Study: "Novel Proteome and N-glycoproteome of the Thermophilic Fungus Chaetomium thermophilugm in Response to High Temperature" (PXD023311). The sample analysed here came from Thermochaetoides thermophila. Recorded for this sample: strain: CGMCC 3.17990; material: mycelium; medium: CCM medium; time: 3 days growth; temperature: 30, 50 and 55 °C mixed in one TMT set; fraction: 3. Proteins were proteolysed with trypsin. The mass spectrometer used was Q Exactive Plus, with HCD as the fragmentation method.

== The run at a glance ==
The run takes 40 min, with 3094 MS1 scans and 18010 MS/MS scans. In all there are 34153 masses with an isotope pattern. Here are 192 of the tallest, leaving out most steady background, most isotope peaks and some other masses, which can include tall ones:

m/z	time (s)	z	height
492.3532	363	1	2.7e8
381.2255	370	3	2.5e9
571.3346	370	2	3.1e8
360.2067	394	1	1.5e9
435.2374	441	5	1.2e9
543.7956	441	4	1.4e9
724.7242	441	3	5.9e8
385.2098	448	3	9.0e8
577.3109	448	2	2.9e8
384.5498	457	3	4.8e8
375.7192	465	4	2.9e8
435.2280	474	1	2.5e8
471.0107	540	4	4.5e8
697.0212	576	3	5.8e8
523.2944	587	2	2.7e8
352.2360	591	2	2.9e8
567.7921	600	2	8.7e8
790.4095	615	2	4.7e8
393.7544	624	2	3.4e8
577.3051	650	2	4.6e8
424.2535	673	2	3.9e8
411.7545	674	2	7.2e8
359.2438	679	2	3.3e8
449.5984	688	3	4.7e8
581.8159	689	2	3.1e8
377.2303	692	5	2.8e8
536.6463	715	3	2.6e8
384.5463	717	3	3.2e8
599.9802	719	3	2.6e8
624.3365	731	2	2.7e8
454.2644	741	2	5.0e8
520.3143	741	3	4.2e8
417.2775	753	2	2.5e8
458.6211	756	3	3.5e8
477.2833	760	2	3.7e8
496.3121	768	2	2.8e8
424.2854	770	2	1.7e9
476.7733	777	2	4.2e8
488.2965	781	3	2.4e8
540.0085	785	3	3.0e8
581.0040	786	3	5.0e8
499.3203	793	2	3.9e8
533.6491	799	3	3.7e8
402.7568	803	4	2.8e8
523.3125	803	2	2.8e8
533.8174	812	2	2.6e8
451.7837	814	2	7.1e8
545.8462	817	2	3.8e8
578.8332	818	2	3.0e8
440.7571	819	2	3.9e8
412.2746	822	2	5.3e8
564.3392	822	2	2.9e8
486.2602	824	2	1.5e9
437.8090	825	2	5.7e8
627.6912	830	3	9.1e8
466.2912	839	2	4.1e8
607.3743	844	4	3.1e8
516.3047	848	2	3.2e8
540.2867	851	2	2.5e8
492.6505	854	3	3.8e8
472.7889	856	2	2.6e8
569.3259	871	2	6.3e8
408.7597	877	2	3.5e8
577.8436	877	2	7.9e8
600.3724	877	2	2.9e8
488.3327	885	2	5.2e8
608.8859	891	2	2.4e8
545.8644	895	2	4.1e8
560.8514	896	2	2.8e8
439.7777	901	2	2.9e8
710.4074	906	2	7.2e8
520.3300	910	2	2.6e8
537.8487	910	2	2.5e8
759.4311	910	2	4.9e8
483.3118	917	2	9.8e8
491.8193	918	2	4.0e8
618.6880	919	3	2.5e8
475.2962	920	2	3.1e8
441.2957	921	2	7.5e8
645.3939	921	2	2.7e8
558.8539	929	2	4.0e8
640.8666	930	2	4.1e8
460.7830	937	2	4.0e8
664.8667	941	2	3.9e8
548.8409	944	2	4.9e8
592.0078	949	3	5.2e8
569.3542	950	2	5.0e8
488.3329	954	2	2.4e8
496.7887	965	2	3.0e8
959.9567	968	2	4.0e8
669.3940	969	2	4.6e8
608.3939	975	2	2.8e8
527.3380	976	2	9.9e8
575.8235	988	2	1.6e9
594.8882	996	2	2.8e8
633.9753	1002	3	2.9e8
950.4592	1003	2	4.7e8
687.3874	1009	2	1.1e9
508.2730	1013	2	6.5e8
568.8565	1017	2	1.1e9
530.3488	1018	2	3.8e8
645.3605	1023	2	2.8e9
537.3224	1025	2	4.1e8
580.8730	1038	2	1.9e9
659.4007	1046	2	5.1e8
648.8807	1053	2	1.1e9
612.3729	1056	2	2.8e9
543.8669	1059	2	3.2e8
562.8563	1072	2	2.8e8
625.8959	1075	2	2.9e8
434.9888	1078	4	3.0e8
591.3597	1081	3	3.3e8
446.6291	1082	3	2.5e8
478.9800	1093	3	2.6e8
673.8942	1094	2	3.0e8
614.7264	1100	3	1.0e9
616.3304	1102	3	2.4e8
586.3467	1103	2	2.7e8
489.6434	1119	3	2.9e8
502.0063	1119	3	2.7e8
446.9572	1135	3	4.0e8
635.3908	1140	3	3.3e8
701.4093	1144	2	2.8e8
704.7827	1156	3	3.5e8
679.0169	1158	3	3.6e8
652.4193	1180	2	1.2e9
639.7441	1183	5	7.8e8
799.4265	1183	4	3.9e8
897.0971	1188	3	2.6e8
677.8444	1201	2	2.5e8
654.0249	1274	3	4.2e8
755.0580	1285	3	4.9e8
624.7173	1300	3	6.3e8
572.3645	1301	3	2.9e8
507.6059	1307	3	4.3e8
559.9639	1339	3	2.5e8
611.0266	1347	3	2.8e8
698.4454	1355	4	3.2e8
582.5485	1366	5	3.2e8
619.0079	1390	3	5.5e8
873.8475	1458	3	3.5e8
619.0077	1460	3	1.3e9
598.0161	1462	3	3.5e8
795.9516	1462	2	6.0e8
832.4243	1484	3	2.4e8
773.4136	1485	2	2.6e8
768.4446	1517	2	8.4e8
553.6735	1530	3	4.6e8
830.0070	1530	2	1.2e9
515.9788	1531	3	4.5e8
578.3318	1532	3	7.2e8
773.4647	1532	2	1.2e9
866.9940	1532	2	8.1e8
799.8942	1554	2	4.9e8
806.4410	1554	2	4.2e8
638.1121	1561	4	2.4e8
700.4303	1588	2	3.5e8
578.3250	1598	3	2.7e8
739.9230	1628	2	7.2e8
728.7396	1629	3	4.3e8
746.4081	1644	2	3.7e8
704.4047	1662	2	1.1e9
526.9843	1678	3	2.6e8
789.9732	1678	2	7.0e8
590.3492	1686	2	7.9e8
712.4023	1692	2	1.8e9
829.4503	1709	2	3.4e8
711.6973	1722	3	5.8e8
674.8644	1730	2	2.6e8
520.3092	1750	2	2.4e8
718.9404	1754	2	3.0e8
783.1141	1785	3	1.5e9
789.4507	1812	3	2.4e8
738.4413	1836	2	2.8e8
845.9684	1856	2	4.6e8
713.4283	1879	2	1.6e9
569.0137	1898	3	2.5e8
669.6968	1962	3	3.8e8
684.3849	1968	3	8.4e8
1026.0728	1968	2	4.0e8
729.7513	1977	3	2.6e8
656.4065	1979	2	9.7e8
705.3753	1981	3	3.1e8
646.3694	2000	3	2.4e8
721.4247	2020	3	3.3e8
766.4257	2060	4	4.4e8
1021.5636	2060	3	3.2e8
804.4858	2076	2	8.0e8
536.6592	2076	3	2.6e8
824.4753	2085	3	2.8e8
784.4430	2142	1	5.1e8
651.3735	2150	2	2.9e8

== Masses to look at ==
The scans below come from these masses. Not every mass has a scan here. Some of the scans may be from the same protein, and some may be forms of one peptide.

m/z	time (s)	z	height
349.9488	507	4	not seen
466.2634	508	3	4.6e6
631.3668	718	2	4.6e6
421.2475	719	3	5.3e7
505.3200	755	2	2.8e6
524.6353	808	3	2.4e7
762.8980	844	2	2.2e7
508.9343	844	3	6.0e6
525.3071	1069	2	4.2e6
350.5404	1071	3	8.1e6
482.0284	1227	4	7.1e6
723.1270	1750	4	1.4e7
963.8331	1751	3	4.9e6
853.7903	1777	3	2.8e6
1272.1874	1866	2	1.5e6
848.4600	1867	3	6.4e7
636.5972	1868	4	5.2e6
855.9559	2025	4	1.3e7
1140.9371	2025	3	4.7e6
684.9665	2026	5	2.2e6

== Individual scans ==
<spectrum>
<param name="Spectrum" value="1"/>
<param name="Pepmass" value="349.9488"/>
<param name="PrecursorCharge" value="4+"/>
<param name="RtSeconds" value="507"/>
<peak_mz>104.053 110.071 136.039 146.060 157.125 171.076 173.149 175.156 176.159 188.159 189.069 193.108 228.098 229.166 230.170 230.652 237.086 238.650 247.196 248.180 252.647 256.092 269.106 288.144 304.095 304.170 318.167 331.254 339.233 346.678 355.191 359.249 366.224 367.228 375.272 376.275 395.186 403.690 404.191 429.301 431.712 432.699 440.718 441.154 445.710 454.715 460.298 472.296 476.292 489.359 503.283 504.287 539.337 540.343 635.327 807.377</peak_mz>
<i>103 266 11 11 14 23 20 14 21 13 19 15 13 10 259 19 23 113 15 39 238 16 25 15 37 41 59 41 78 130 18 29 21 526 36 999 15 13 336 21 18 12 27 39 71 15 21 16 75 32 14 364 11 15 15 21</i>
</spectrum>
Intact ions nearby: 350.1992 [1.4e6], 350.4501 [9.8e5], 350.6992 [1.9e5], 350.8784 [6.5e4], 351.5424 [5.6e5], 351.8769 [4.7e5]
Peak identities:
mz,ion
104.053,imm M
110.071,imm H
189.069,internal-MG
230.170,intact tag
252.647,b2²⁺
269.106,internal-HM
304.095,internal-MGD
318.167,b3²⁺
339.233,a1
346.678,b4²⁺
359.249,y1-NH3
367.228,b1
376.275,y1
395.186,b5-H2O²⁺
404.191,b5²⁺
441.154,internal-HMGD
445.710,b6-H2O²⁺
454.715,b6²⁺
476.292,a2
489.359,y2
504.287,b2
635.327,b3
807.377,b5
Assignment: [+229.1629]-HHMGDTLK[+229.1629] 0.99

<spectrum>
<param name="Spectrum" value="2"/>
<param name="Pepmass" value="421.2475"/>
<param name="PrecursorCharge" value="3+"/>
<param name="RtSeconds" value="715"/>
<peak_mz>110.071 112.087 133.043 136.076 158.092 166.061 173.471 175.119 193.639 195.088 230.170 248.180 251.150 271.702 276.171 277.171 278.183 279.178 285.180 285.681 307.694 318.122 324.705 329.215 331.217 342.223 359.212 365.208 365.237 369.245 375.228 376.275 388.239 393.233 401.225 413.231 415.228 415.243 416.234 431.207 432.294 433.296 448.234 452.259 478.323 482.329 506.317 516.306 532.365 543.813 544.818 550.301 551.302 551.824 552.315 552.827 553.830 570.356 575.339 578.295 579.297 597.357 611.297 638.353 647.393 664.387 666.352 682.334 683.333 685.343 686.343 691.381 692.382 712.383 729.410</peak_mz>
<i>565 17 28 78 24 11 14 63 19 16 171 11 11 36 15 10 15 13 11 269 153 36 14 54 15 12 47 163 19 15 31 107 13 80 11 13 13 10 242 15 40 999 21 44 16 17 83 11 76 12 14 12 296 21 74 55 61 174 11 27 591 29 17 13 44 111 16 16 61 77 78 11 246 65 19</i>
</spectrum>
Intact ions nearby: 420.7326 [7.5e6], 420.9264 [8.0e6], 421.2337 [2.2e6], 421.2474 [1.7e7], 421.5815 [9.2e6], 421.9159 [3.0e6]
Peak identities:
mz,ion
110.071,imm H
136.076,imm Y
195.088,internal-HG
230.170,intact tag
251.150,internal-LH
277.171,y3-NH3²⁺
285.681,y3²⁺
331.217,a1
342.223,y4²⁺
359.212,b1
376.275,y1
388.239,a2
415.228,b5²⁺
415.243,precursor-H2O³⁺
416.234,b2
433.296,y2
551.302,a3
570.356,y3
579.297,b3
664.387,a4
692.382,b4
Assignment: [+229.1629]-EGYLHGK[+229.1629] 0.99

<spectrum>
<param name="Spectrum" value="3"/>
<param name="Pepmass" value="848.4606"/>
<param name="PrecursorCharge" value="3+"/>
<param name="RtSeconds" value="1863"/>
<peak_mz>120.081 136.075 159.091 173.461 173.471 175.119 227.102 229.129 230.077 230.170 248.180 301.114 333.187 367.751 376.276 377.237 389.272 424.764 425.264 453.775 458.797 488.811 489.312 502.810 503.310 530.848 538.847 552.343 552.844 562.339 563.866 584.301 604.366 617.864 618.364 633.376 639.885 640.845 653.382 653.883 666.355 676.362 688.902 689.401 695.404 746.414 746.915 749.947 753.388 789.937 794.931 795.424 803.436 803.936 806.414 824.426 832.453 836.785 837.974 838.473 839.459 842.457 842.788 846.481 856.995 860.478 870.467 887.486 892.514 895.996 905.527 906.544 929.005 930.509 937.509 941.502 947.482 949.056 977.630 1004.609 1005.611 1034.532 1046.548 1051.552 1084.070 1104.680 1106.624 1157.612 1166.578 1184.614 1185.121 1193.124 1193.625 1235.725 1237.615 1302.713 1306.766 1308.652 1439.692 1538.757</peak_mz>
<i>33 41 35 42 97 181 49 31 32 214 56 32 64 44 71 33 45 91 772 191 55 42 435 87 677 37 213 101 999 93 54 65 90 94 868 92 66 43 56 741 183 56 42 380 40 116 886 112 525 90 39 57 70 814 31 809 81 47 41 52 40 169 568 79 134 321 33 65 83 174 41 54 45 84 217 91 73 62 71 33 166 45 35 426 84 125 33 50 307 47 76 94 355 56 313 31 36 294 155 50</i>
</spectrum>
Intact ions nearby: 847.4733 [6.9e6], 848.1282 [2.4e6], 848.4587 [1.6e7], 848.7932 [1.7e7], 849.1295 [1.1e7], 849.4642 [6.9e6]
Peak identities:
mz,ion
120.081,imm F
136.075,imm Y
175.119,y1
229.129,y2-NH3
230.077,internal-DN
230.170,intact tag
301.114,internal-ADN
367.751,b2²⁺
377.237,b1
425.264,b3²⁺
453.775,b4²⁺
503.310,b5²⁺
552.844,b6²⁺
618.364,b7²⁺
653.883,b8²⁺
666.355,y6
689.401,b9²⁺
746.915,b10²⁺
753.388,y7
794.931,b11-H2O²⁺
795.424,b11-NH3²⁺
803.936,b11²⁺
806.414,y8-H2O
824.426,y8
842.457,precursor-H2O³⁺
842.788,precursor-NH3³⁺
860.478,b12²⁺
887.486,b13-NH3²⁺
895.996,b13²⁺
906.544,b4
930.509,b14-H2O²⁺
937.509,y9
1005.611,b5
1034.532,y10-NH3
1051.552,y10
1084.070,y19²⁺
1104.680,b6
1166.578,y11
1185.121,b19²⁺
1235.725,b7
1237.615,y12
1306.766,b8
1308.652,y13
1439.692,y14
1538.757,y15
Assignment: [+229.1629]-FK[+229.1629]DGVVMAADNLASYGSLAR 0.99

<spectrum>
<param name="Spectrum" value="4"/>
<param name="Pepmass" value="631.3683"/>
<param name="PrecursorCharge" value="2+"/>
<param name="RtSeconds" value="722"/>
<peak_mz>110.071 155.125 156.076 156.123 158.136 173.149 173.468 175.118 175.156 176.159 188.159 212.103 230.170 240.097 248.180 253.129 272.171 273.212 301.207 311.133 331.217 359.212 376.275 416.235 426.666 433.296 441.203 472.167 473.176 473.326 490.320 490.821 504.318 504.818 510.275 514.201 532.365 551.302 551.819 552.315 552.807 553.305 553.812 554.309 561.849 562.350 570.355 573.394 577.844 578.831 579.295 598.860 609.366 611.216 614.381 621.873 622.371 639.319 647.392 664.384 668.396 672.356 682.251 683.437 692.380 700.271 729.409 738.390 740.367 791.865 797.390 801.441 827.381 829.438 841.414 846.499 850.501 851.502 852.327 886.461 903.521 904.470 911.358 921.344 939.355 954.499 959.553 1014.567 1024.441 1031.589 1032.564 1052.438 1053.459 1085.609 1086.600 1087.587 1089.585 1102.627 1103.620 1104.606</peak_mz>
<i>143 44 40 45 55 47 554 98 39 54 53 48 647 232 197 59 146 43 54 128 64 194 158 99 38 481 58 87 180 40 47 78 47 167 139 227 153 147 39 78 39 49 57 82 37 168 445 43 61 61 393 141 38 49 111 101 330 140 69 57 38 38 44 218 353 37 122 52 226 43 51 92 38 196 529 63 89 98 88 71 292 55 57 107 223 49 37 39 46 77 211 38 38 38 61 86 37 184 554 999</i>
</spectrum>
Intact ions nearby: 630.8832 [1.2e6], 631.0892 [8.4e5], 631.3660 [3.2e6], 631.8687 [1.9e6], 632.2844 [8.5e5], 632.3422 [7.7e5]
Same neutral mass as scan 2, in a different charge state and at about the same time. Shared peaks include that scan's b1, b2, b3, b4, y1, y2 and y3.
Peak identities:
mz,ion
110.071,imm H
230.170,intact tag
331.217,a1
359.212,b1
376.275,y1
416.235,b2
433.296,y2
551.302,a3
570.355,y3
579.295,b3
664.384,a4
683.437,y4
692.380,b4
801.441,a5
829.438,b5
846.499,y5
886.461,b6
903.521,y6
Assignment: [+229.1629]-EGYLHGK[+229.1629] 0.99

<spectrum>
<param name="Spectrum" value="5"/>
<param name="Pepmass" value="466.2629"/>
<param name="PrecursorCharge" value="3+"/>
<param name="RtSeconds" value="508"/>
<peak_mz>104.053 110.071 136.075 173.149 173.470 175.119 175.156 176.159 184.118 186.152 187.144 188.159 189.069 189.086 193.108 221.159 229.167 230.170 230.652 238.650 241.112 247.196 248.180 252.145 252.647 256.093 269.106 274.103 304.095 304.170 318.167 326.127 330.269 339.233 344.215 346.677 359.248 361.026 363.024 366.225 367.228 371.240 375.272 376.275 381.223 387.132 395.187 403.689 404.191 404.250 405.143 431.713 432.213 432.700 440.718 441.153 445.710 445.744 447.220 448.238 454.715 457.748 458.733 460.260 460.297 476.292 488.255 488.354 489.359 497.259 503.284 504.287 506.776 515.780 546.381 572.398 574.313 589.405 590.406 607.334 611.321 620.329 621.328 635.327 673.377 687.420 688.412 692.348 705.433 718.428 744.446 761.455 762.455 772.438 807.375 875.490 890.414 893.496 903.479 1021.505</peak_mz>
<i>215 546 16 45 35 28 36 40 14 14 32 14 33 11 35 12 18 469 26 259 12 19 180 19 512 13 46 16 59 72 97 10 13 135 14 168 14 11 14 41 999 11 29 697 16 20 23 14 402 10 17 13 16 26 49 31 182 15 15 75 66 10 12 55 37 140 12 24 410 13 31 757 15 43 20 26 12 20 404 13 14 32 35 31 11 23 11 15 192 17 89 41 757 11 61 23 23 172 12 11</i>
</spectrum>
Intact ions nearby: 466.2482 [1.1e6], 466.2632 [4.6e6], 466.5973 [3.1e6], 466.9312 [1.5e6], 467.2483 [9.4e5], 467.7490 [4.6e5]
Same neutral mass as scan 1, in a different charge state and at about the same time. Shared peaks include that scan's b3, b3²⁺, b4²⁺, b5, b5²⁺, b6²⁺, y1 and y2.
Peak identities:
mz,ion
104.053,imm M
110.071,imm H
184.118,b1²⁺
189.069,internal-MG
230.170,intact tag
241.112,internal-HM-CO
252.647,b2²⁺
256.093,internal-GDT-H2O
269.106,internal-HM
274.103,internal-GDT
304.095,internal-MGD
318.167,b3²⁺
326.127,internal-HMG
339.233,a1
344.215,y4-H2O²⁺
346.677,b4²⁺
359.248,y1-NH3
367.228,b1
376.275,y1
395.187,b5-H2O²⁺
404.191,b5²⁺
405.143,internal-MGDT
441.153,internal-HMGD
445.710,b6-H2O²⁺
454.715,b6²⁺
460.260,precursor-H2O³⁺
476.292,a2
489.359,y2
504.287,b2
506.776,y7-H2O²⁺
515.780,y7²⁺
572.398,y3-H2O
590.406,y3
607.334,a3
635.327,b3
687.420,y4-H2O
688.412,y4-NH3
692.348,b4
705.433,y4
744.446,y5-H2O
762.455,y5
807.375,b5
875.490,y6-H2O
890.414,b6-H2O
893.496,y6
1021.505,b7
Assignment: [+229.1629]-HHMGDTLK[+229.1629] 0.99

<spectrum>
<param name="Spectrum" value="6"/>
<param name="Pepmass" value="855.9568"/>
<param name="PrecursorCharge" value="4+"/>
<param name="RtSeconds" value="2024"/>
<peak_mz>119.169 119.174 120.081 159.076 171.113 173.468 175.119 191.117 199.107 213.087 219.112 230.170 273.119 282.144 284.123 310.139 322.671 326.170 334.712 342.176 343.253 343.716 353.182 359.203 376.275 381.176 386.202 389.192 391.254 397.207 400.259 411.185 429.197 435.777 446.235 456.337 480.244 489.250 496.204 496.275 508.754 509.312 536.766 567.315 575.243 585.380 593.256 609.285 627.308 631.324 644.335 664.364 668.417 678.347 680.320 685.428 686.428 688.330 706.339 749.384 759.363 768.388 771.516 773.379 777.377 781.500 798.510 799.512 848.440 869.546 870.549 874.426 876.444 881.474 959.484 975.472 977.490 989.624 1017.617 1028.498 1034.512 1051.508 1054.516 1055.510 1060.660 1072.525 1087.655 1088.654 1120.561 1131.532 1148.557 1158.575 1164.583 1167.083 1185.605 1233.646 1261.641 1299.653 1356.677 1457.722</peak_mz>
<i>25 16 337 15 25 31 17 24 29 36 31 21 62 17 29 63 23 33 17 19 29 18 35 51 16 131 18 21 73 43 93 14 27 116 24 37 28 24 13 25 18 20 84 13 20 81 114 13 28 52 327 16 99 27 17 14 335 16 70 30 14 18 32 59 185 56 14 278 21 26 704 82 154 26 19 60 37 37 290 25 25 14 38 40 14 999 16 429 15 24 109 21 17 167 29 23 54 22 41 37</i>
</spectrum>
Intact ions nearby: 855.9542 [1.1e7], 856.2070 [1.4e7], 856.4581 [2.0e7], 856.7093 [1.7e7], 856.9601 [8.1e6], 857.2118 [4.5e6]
Peak identities:
mz,ion
120.081,imm F
159.076,internal-TG
171.113,internal-AV
175.119,y1
191.117,internal-AF-CO
199.107,internal-PT
213.087,internal-PD
219.112,internal-AF
230.170,intact tag
273.119,internal-TGN
284.123,internal-PDA
310.139,internal-PPD
322.671,y6²⁺
326.170,internal-PDL
342.176,y3-NH3
343.253,b1
359.203,y3
381.176,internal-APPD
386.202,internal-TGNI
397.207,internal-APDL
429.197,internal-PTTE
446.235,y4
456.337,b2
496.204,internal-PDAPD
496.275,internal-PDLAV
536.766,y10²⁺
585.380,b3
593.256,internal-PPDAPD
609.285,internal-PDAPDL
627.308,y6-NH3
644.335,y6
668.417,b4-H2O
686.428,b4
771.516,a5
773.379,y7
781.500,b5-H2O
799.512,b5
870.549,b6
874.426,y8
975.472,y9
989.624,a7
1017.617,b7
1054.516,y10-H2O
1055.510,y10-H2O 13C
1060.660,a8
1072.525,y10
1088.654,b8
1158.575,y23-NH3²⁺
1167.083,y23²⁺
1185.605,y11
1299.653,y12
1356.677,y13
1457.722,y14
Assignment: [+229.1629]-LLETIAFAPPDAPDLAVTGNIPTTEPTSPSR 0.99

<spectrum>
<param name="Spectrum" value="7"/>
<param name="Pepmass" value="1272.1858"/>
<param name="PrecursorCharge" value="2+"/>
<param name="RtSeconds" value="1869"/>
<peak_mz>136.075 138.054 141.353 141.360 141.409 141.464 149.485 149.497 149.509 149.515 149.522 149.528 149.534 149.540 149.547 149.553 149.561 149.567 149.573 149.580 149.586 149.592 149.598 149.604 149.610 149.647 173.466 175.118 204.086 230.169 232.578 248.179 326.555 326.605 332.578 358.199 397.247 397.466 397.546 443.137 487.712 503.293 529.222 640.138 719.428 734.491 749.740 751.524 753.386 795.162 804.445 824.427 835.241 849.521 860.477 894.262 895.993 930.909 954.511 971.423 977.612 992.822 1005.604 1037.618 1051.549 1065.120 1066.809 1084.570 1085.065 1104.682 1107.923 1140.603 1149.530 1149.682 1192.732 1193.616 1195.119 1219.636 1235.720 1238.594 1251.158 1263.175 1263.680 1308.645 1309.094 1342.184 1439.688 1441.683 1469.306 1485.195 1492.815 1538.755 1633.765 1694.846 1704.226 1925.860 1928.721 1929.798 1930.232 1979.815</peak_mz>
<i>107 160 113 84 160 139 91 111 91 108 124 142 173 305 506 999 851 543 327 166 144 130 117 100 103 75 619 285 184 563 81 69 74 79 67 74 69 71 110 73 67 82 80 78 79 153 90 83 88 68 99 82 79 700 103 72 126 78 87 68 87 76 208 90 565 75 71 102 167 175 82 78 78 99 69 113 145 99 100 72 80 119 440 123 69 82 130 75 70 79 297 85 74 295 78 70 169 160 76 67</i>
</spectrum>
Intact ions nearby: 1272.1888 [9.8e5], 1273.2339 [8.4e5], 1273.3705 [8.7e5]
The same neutral mass as scan 3, in a different charge state and at about the same time. Recurring here: scan 3's b13²⁺, y1, y7, y8, y10, y13, y14 and y15.
Peak identities:
mz,ion
136.075,imm Y
175.118,y1
230.169,intact tag
503.293,y5
734.491,b2
753.386,y7
824.427,y8
849.521,b3
860.477,b12²⁺
895.993,b13²⁺
977.612,a5
1005.604,b5
1051.549,y10
1104.682,b6
1140.603,b18-H2O²⁺
1235.720,b7
1263.175,precursor-H2O²⁺
1263.680,precursor-NH3²⁺
1308.645,y13
1439.688,y14
1492.815,b10
1538.755,y15
1694.846,y17
Assignment: [+229.1629]-FK[+229.1629]DGVVMAADNLASYGSLAR 0.99

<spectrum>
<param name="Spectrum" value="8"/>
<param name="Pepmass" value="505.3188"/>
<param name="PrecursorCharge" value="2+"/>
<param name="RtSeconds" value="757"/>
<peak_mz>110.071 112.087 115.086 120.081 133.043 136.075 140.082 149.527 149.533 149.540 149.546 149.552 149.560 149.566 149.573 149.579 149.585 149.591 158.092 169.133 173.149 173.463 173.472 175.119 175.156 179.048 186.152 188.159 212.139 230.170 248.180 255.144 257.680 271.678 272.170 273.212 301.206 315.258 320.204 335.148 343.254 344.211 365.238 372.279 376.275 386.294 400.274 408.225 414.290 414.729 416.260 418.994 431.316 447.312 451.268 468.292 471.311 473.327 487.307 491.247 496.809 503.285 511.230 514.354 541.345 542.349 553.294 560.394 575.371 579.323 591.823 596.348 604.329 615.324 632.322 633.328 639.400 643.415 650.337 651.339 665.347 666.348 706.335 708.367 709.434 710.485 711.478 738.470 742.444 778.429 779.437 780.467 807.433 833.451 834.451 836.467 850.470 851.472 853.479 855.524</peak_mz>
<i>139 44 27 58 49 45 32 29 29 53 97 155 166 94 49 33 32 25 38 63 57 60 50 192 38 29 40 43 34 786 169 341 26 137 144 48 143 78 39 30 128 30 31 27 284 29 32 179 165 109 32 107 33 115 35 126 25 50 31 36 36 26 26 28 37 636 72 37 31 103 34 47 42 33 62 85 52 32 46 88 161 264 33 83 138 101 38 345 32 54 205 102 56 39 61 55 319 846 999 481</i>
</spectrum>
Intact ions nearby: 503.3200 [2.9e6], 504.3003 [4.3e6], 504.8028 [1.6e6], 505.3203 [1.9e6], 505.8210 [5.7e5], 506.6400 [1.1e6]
Peak identities:
mz,ion
112.087,imm R-NH3
158.092,y1-NH3
175.119,y1
230.170,intact tag
255.144,y2-NH3
272.170,y2
273.212,a1
301.206,b1
386.294,a2
414.290,b2
451.268,y4-NH3
468.292,y4
496.809,precursor-NH3²⁺
514.354,a3
542.349,b3
579.323,y5-NH3
596.348,y5
639.400,b4
709.434,y6
738.470,b5
Assignment: [+229.1629]-ALQPVPR 0.99

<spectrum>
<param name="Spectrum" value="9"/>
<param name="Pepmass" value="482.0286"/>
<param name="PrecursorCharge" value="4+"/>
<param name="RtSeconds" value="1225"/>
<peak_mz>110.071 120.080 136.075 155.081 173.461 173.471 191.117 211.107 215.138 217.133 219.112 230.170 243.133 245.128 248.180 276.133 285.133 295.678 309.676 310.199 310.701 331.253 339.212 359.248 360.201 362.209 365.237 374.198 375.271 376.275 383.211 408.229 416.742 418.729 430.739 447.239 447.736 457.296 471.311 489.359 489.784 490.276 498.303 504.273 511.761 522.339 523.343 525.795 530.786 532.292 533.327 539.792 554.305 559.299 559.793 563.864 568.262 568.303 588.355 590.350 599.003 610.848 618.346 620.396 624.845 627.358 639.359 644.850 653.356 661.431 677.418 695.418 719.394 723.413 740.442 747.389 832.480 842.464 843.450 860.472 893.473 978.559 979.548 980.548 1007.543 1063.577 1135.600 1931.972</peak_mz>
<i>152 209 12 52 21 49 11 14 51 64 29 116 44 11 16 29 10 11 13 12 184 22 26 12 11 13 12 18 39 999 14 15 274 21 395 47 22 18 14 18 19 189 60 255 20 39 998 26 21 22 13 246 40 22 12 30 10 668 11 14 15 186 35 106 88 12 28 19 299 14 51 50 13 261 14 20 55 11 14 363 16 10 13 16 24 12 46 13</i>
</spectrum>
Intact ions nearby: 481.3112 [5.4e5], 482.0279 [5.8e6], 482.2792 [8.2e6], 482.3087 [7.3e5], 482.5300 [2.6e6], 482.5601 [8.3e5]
Peak identities:
mz,ion
110.071,imm H
120.080,imm F
155.081,internal-GP
191.117,internal-FA-CO
215.138,a2
217.133,internal-PF-CO
219.112,internal-FA
230.170,intact tag
243.133,b2
245.128,internal-PF
276.133,internal-FAG
285.133,internal-HF
310.701,y3²⁺
339.212,y4²⁺
359.248,y1-NH3
360.201,b9³⁺
362.209,b6²⁺
376.275,y1
430.739,b7²⁺
498.303,b4
504.273,b8²⁺
523.343,y2
530.786,b9-H2O²⁺
539.792,b9²⁺
559.299,b10-H2O²⁺
559.793,b10-NH3²⁺
568.303,b10²⁺
620.396,y3
624.845,b11²⁺
653.356,b12²⁺
677.418,y4
695.418,a6
723.413,b6
832.480,a7
842.464,b7-H2O
843.450,b7-NH3
860.472,b7
979.548,a8
1007.543,b8
1135.600,b10
Assignment: LEVRPQHFAGLGPFK[+229.1629] 0.99

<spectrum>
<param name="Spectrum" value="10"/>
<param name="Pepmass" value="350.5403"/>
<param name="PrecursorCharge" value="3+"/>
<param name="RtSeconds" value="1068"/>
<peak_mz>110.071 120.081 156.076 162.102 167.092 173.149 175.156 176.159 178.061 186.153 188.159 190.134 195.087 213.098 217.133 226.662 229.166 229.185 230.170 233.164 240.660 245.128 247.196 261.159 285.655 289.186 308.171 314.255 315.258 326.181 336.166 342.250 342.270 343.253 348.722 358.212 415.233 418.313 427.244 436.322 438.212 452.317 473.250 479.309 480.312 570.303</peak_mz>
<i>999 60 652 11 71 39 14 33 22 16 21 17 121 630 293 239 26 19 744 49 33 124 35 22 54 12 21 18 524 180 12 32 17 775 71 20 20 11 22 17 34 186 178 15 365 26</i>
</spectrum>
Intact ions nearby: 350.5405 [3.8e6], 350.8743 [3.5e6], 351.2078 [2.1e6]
Peak identities:
mz,ion
110.071,imm H
120.081,imm F
156.076,y1
195.087,y2-H2O
213.098,y2
217.133,internal-PF-CO
230.170,intact tag
233.164,internal-FL-CO
240.660,b2²⁺
245.128,internal-PF
261.159,internal-FL
285.655,y5²⁺
289.186,b3²⁺
308.171,y3-H2O
315.258,a1
326.181,y3
343.253,b1
358.212,internal-PFL
415.233,internal-PFLG
452.317,a2
473.250,y4
480.312,b2
570.303,y5
Assignment: [+229.1629]-LHPFLGH 0.99

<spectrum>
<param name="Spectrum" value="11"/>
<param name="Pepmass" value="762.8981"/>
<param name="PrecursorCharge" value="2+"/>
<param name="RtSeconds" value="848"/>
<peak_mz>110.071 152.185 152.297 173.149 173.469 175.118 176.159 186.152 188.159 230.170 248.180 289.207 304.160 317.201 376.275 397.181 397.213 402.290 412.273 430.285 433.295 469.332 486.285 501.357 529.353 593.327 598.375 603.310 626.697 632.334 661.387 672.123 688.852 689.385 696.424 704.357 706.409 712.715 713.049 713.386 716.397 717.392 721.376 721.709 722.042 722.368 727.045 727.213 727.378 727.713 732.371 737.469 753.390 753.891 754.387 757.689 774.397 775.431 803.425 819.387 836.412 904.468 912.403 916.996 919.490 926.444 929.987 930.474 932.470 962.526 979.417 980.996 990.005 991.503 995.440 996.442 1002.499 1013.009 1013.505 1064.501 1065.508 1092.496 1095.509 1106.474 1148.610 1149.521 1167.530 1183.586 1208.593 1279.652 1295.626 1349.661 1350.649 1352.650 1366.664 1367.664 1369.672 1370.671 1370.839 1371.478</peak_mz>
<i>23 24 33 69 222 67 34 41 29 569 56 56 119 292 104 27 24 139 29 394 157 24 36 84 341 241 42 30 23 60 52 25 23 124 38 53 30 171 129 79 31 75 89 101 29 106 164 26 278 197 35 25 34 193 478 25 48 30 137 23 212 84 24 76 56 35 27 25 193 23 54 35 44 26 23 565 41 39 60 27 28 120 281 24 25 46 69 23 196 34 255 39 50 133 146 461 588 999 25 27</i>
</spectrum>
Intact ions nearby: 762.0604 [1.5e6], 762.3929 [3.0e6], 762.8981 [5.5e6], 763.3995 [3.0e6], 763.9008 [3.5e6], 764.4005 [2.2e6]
Peak identities:
mz,ion
230.170,intact tag
289.207,a1
317.201,b1
376.275,y1
402.290,a2
412.273,b2-H2O
430.285,b2
433.295,y2
501.357,a3
529.353,b3
593.327,y3
661.387,a4
689.385,b4
704.357,y4-H2O
722.368,y4
753.891,precursor-H2O²⁺
754.387,precursor-NH3²⁺
775.431,a5
803.425,b5
819.387,y5-NH3
836.412,y5
904.468,a6
932.470,b6
979.417,y6-NH3
996.442,y6
1064.501,a7
1065.508,a7 13C
1092.496,b7
1095.509,y7
1149.521,b8
1208.593,y8
Assignment: [+229.1629]-SLVC[+57.0215]NEC[+57.0215]GK[+229.1629] 0.99

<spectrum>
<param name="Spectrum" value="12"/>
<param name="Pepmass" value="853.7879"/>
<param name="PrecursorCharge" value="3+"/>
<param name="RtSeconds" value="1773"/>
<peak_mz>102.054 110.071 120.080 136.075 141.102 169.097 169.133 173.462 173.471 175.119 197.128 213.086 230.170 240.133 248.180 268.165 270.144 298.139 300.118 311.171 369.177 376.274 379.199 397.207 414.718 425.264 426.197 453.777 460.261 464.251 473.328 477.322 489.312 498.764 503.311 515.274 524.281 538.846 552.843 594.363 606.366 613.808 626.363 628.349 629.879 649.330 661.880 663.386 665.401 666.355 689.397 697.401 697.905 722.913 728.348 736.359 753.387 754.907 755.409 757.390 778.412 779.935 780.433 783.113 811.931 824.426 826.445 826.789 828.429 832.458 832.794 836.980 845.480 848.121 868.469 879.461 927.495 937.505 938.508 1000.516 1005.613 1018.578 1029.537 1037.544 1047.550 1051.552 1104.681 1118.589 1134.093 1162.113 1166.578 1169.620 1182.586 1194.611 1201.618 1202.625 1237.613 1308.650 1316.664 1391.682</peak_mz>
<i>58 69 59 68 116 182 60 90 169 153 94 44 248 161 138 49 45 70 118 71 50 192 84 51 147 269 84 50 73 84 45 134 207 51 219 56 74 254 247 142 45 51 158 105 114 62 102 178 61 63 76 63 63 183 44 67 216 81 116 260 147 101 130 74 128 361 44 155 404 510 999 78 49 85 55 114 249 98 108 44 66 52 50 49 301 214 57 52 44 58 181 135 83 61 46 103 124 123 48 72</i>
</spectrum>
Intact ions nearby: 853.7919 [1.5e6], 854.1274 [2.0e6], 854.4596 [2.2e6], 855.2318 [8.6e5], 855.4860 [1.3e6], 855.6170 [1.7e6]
Relative to scan 3, the neutral mass is about 15.98 Da heavier. Recurring here: scan 3's y6, y7, y8, y9, y10, y11, y12 and y13. Shifted by that mass, divided by the ion's charge: that scan's b7²⁺ to 626.363, b8²⁺ to 661.880, b9²⁺ to 697.401, b10²⁺ to 754.907, b11²⁺ to 811.931.
Peak identities:
mz,ion
120.080,imm F
136.075,imm Y
175.119,y1
230.170,intact tag
425.264,b3²⁺
453.777,b4²⁺
503.311,b5²⁺
552.843,b6²⁺
626.363,b7²⁺
649.330,y6-NH3
661.880,b8²⁺
666.355,y6
697.401,b9²⁺
697.905,b9²⁺ 13C
728.348,y14²⁺
736.359,y7-NH3
753.387,y7
754.907,b10²⁺
755.409,b10²⁺ 13C
811.931,b11²⁺
824.426,y8
832.458,precursor-CH4SO³⁺
832.794,precursor-CH4SO³⁺ 13C
848.121,precursor-NH3³⁺
868.469,b12²⁺
937.505,y9
938.508,b14-H2O²⁺
1005.613,b5
1051.552,y10
1104.681,b6
1166.578,y11
1237.613,y12
1308.650,y13
1391.682,y14-CH4SO
Assignment: [+229.1629]-FK[+229.1629]DGVVM[+15.9949]AADNLASYGSLAR 0.99

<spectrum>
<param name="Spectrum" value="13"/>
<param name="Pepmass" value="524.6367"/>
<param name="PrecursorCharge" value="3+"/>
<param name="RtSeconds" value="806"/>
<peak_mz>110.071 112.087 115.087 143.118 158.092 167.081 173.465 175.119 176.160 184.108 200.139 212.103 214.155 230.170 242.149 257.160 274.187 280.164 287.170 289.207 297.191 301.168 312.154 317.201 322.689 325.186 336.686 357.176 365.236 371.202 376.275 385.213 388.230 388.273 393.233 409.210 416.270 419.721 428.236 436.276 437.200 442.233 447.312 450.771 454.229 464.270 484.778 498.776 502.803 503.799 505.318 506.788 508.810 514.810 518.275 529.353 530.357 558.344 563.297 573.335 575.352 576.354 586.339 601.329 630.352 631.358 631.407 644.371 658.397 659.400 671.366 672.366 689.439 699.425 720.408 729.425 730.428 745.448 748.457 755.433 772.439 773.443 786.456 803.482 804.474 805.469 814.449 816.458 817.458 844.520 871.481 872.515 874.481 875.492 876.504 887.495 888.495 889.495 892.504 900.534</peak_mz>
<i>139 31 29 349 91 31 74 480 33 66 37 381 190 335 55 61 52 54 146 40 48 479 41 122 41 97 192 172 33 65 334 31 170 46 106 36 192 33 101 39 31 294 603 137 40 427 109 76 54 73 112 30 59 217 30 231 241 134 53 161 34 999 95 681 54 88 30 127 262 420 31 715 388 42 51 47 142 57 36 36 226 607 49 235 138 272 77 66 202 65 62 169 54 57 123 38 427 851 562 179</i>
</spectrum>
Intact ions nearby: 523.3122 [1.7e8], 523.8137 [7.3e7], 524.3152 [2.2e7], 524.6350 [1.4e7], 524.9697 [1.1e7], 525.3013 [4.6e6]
Peak identities:
mz,ion
110.071,imm H
230.170,intact tag
280.164,y3-NH3²⁺
301.168,b3²⁺
325.186,internal-PNI
336.686,b4²⁺
357.176,internal-NIE
365.236,a1
376.275,y1
385.213,b5²⁺
393.233,b1
436.276,a2
442.233,b6²⁺
447.312,y2
450.771,y6²⁺
454.229,internal-PNIE
464.270,b2
498.776,b7²⁺
558.344,y3-H2O
563.297,b8²⁺
573.335,a3
576.354,y3
601.329,b3
644.371,a4
672.366,b4
689.439,y4
786.456,y5-NH3
803.482,y5
900.534,y6
Assignment: [+229.1629]-YAHAPNIEAK[+229.1629] 0.99
Probably co-isolated: [+229.1629]-SVIENVR/2 at m/z 523.31, with y1 175.119, y2 274.187, y3 388.230, b2 416.270, b3 529.353, y5 630.352, b4 658.397, y6 729.425, b5 772.439

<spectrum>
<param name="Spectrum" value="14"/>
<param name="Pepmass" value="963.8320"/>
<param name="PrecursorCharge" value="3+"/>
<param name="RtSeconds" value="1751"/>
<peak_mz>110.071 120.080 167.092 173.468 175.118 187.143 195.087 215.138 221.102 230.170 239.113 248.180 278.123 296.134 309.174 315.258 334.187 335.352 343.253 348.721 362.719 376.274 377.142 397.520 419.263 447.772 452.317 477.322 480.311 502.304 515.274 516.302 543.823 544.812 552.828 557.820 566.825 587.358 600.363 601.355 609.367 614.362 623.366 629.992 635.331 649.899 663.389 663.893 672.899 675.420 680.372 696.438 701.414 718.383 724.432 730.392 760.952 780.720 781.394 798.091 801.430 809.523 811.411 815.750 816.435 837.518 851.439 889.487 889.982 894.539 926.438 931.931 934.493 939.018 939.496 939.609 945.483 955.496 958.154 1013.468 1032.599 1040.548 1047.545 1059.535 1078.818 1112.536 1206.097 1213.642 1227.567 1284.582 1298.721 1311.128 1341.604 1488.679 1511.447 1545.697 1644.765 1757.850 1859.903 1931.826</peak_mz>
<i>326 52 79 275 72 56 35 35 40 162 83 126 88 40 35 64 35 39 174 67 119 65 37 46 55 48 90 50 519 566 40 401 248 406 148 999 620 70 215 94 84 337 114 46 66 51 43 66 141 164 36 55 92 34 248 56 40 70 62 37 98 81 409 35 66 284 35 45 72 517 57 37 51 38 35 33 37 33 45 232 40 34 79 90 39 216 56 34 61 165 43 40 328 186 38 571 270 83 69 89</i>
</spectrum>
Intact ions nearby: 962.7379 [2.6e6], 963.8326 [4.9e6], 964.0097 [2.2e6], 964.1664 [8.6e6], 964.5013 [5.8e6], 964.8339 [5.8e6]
Peak identities:
mz,ion
110.071,imm H
120.080,imm F
167.092,internal-GH-CO
175.118,y1
187.143,internal-TI-CO
195.087,internal-GH
215.138,internal-TI
221.102,internal-HT-H2O
230.170,intact tag
239.113,internal-HT
278.123,internal-GHT-H2O
296.134,internal-GHT
315.258,a1
343.253,b1
362.719,b4²⁺
377.142,internal-FGGD
419.263,b5²⁺
447.772,b6²⁺
452.317,a2
480.311,b2
516.302,b7²⁺
557.820,b8-H2O²⁺
566.825,b8²⁺
614.362,b9-H2O²⁺
623.366,b9²⁺
663.893,b10-H2O²⁺
672.899,b10²⁺
680.372,y5
696.438,a4
701.414,b11²⁺
724.432,b4
809.523,a5
811.411,y6
837.518,b5
889.487,b15²⁺
889.982,b15²⁺ 13C
894.539,b6
926.438,y7
939.018,b16²⁺
958.154,precursor-NH3³⁺
1013.468,y8
1112.536,y9
1227.567,y10
1284.582,y11
1341.604,y12
1488.679,y13
1545.697,y14
1644.765,y15
1757.850,y16
Assignment: [+229.1629]-LHPFLGHTIVGFGGDVSDMQYLTR 0.99

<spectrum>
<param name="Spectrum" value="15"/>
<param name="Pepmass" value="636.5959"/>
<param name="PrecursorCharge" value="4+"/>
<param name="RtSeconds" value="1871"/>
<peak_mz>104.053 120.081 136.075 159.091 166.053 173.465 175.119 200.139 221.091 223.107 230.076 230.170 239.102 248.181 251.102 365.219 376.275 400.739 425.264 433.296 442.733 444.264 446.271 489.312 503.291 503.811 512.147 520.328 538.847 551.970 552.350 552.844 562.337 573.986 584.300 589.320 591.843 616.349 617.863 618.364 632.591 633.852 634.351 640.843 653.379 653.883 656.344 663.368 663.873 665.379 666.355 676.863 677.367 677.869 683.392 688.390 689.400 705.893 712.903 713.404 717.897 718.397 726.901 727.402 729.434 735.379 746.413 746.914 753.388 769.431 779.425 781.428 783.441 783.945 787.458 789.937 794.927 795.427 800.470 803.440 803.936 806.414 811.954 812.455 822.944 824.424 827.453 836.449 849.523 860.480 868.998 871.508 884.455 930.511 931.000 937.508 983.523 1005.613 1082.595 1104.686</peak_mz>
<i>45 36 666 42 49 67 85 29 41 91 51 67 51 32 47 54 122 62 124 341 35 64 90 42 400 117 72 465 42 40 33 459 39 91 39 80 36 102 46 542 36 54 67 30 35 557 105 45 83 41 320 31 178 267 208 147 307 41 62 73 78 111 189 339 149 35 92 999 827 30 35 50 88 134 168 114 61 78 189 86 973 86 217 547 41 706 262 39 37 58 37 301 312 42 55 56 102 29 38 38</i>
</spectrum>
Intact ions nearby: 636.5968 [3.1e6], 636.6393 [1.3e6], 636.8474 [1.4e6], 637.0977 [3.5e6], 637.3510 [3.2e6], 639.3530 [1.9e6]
Same neutral mass as scan 7, in a different charge state and at about the same time. Shared peaks include scan 7's b3, b5, b6, b12²⁺, y1, y5, y7 and y8.
Peak identities:
mz,ion
104.053,imm M
120.081,imm F
136.075,imm Y
175.119,y1
221.091,internal-YG
223.107,internal-SY-CO
230.076,internal-DN
230.170,intact tag
251.102,internal-SY
425.264,b3²⁺
446.271,y4
503.291,y5
552.844,b6²⁺
618.364,b7²⁺
653.883,b8²⁺
666.355,y6
689.400,b9²⁺
735.379,y7-H2O
746.914,b10²⁺
753.388,y7
794.927,b11-H2O²⁺
795.427,b11-NH3²⁺
803.936,b11²⁺
806.414,y8-H2O
824.424,y8
849.523,b3
860.480,b12²⁺
930.511,b14-H2O²⁺
931.000,b14-NH3²⁺
937.508,y9
1005.613,b5
1104.686,b6
Assignment: [+229.1629]-FK[+229.1629]DGVVMAADNLASYGSLAR 0.99
Probably co-isolated: [+229.1629]-VSEALAAYGY/2 at m/z 636.83, with y2 239.102, b4 616.349, b5 729.434, b6 800.470, b7 871.508

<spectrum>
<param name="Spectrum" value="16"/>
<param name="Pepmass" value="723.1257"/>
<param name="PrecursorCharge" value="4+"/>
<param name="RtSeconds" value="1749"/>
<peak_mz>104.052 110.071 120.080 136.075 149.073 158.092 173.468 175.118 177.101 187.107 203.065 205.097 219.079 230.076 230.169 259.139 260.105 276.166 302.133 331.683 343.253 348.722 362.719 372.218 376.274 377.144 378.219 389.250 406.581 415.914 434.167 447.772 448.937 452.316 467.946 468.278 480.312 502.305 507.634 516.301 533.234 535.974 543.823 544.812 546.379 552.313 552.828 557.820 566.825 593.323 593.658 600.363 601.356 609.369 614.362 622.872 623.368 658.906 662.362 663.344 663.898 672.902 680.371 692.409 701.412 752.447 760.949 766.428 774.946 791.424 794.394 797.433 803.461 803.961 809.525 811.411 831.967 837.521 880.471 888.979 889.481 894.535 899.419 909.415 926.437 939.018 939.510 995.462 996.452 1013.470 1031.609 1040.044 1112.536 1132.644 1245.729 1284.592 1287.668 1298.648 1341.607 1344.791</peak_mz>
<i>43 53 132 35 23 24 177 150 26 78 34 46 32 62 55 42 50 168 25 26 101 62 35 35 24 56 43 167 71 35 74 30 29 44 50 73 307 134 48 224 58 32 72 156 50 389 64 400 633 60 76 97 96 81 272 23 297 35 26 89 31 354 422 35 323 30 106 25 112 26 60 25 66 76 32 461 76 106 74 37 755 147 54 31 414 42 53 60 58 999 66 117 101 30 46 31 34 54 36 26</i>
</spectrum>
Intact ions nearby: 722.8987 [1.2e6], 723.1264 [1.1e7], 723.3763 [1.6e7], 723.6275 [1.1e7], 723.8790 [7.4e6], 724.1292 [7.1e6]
Same neutral mass as scan 14, in a different charge state and at about the same time. The peaks in common include scan 14's y1, y5, y6, y7, y8, y9, y11 and y12.
Peak identities:
mz,ion
104.052,imm M
110.071,imm H
120.080,imm F
136.075,imm Y
158.092,y1-NH3
175.118,y1
177.101,internal-GF-CO
187.107,internal-VS
203.065,internal-SD
205.097,internal-GF
230.076,internal-GGD
230.169,intact tag
259.139,y2-NH3
260.105,internal-MQ
276.166,y2
302.133,internal-DVS
331.683,y5-H2O²⁺
343.253,b1
362.719,b4²⁺
377.144,internal-FGGD
378.219,b8³⁺
389.250,y3
415.914,b9³⁺
447.772,b6²⁺
448.937,b10³⁺
452.316,a2
467.946,b11³⁺
468.278,b11³⁺ 13C
480.312,b2
516.301,b7²⁺
535.974,b13³⁺
552.313,y4
557.820,b8-H2O²⁺
566.825,b8²⁺
593.323,b15³⁺
593.658,b15³⁺ 13C
614.362,b9-H2O²⁺
623.368,b9²⁺
662.362,y5-H2O
663.344,y5-NH3
663.898,b10-H2O²⁺
672.902,b10²⁺
680.371,y5
692.409,b11-H2O²⁺
701.412,b11²⁺
774.946,b12²⁺
803.461,b13²⁺
803.961,b13²⁺ 13C
809.525,a5
811.411,y6
831.967,b14²⁺
837.521,b5
880.471,b15-H2O²⁺
889.481,b15²⁺
894.535,b6
909.415,y7-NH3
926.437,y7
939.018,b16²⁺
995.462,y8-H2O
996.452,y8-NH3
1013.470,y8
1040.044,b18²⁺
1112.536,y9
1132.644,b8
1245.729,b9
1284.592,y11
1341.607,y12
1344.791,b10
Assignment: [+229.1629]-LHPFLGHTIVGFGGDVSDMQYLTR 0.99

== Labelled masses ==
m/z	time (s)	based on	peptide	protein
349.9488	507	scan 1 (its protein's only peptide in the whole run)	[+229.1629]-HHMGDTLK[+229.1629]	Putative mRNA transport regulator (Mtr10) protein (G0S8J1) (rests on one peptide)
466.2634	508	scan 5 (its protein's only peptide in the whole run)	[+229.1629]-HHMGDTLK[+229.1629]	Putative mRNA transport regulator (Mtr10) protein (G0S8J1) (rests on one peptide)
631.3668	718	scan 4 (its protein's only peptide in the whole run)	[+229.1629]-EGYLHGK[+229.1629]	Globin-sensor domain-containing protein (G0RZQ1) (rests on one peptide)
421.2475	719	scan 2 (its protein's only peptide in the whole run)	[+229.1629]-EGYLHGK[+229.1629]	Globin-sensor domain-containing protein (G0RZQ1) (rests on one peptide)
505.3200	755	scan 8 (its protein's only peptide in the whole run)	[+229.1629]-ALQPVPR	NUP37 (rests on one peptide)
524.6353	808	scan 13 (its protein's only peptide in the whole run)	[+229.1629]-YAHAPNIEAK[+229.1629]	Uncharacterized protein (G0S346) (rests on one peptide)
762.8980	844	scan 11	[+229.1629]-SLVC[+57.0215]NEC[+57.0215]GK[+229.1629]	C2H2-type domain-containing protein (G0SEG7)
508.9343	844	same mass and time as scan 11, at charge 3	[+229.1629]-SLVC[+57.0215]NEC[+57.0215]GK[+229.1629]	C2H2-type domain-containing protein (G0SEG7)
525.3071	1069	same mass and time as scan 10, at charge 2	[+229.1629]-LHPFLGH	Proteasome subunit beta (G0RZP8)
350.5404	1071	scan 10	[+229.1629]-LHPFLGH	Proteasome subunit beta (G0RZP8)
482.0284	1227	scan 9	LEVRPQHFAGLGPFK[+229.1629]	C2H2-type domain-containing protein (G0SEG7)
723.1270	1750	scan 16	[+229.1629]-LHPFLGHTIVGFGGDVSDMQYLTR	Proteasome subunit beta (G0RZP8)
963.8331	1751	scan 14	[+229.1629]-LHPFLGHTIVGFGGDVSDMQYLTR	Proteasome subunit beta (G0RZP8)
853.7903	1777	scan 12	[+229.1629]-FK[+229.1629]DGVVM[+15.9949]AADNLASYGSLAR	Proteasome subunit beta (G0RZP8)
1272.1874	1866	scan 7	[+229.1629]-FK[+229.1629]DGVVMAADNLASYGSLAR	Proteasome subunit beta (G0RZP8)
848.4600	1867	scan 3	[+229.1629]-FK[+229.1629]DGVVMAADNLASYGSLAR	Proteasome subunit beta (G0RZP8)
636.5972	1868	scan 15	[+229.1629]-FK[+229.1629]DGVVMAADNLASYGSLAR	Proteasome subunit beta (G0RZP8)
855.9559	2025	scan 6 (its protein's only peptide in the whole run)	[+229.1629]-LLETIAFAPPDAPDLAVTGNIPTTEPTSPSR	N-acetyltransferase-like protein (G0SG30) (rests on one peptide)
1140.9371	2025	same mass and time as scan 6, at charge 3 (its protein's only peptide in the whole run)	[+229.1629]-LLETIAFAPPDAPDLAVTGNIPTTEPTSPSR	N-acetyltransferase-like protein (G0SG30) (rests on one peptide)
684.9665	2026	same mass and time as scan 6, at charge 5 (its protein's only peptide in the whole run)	[+229.1629]-LLETIAFAPPDAPDLAVTGNIPTTEPTSPSR	N-acetyltransferase-like protein (G0SG30) (rests on one peptide)

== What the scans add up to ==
- Scans 3, 7, 10, 12, 14, 15 and 16: 3 peptides of Proteasome subunit beta (CTHT_0003730, G0RZP8, Chaetomium thermophilum). These scans cover residues 48-67 and 74-97 of its 285 residues.
- Scans 9 and 11: 2 peptides of C2H2-type domain-containing protein (CTHT_0063690, G0SEG7, Chaetomium thermophilum). These scans cover residues 75-83 and 457-471 of its 545 residues.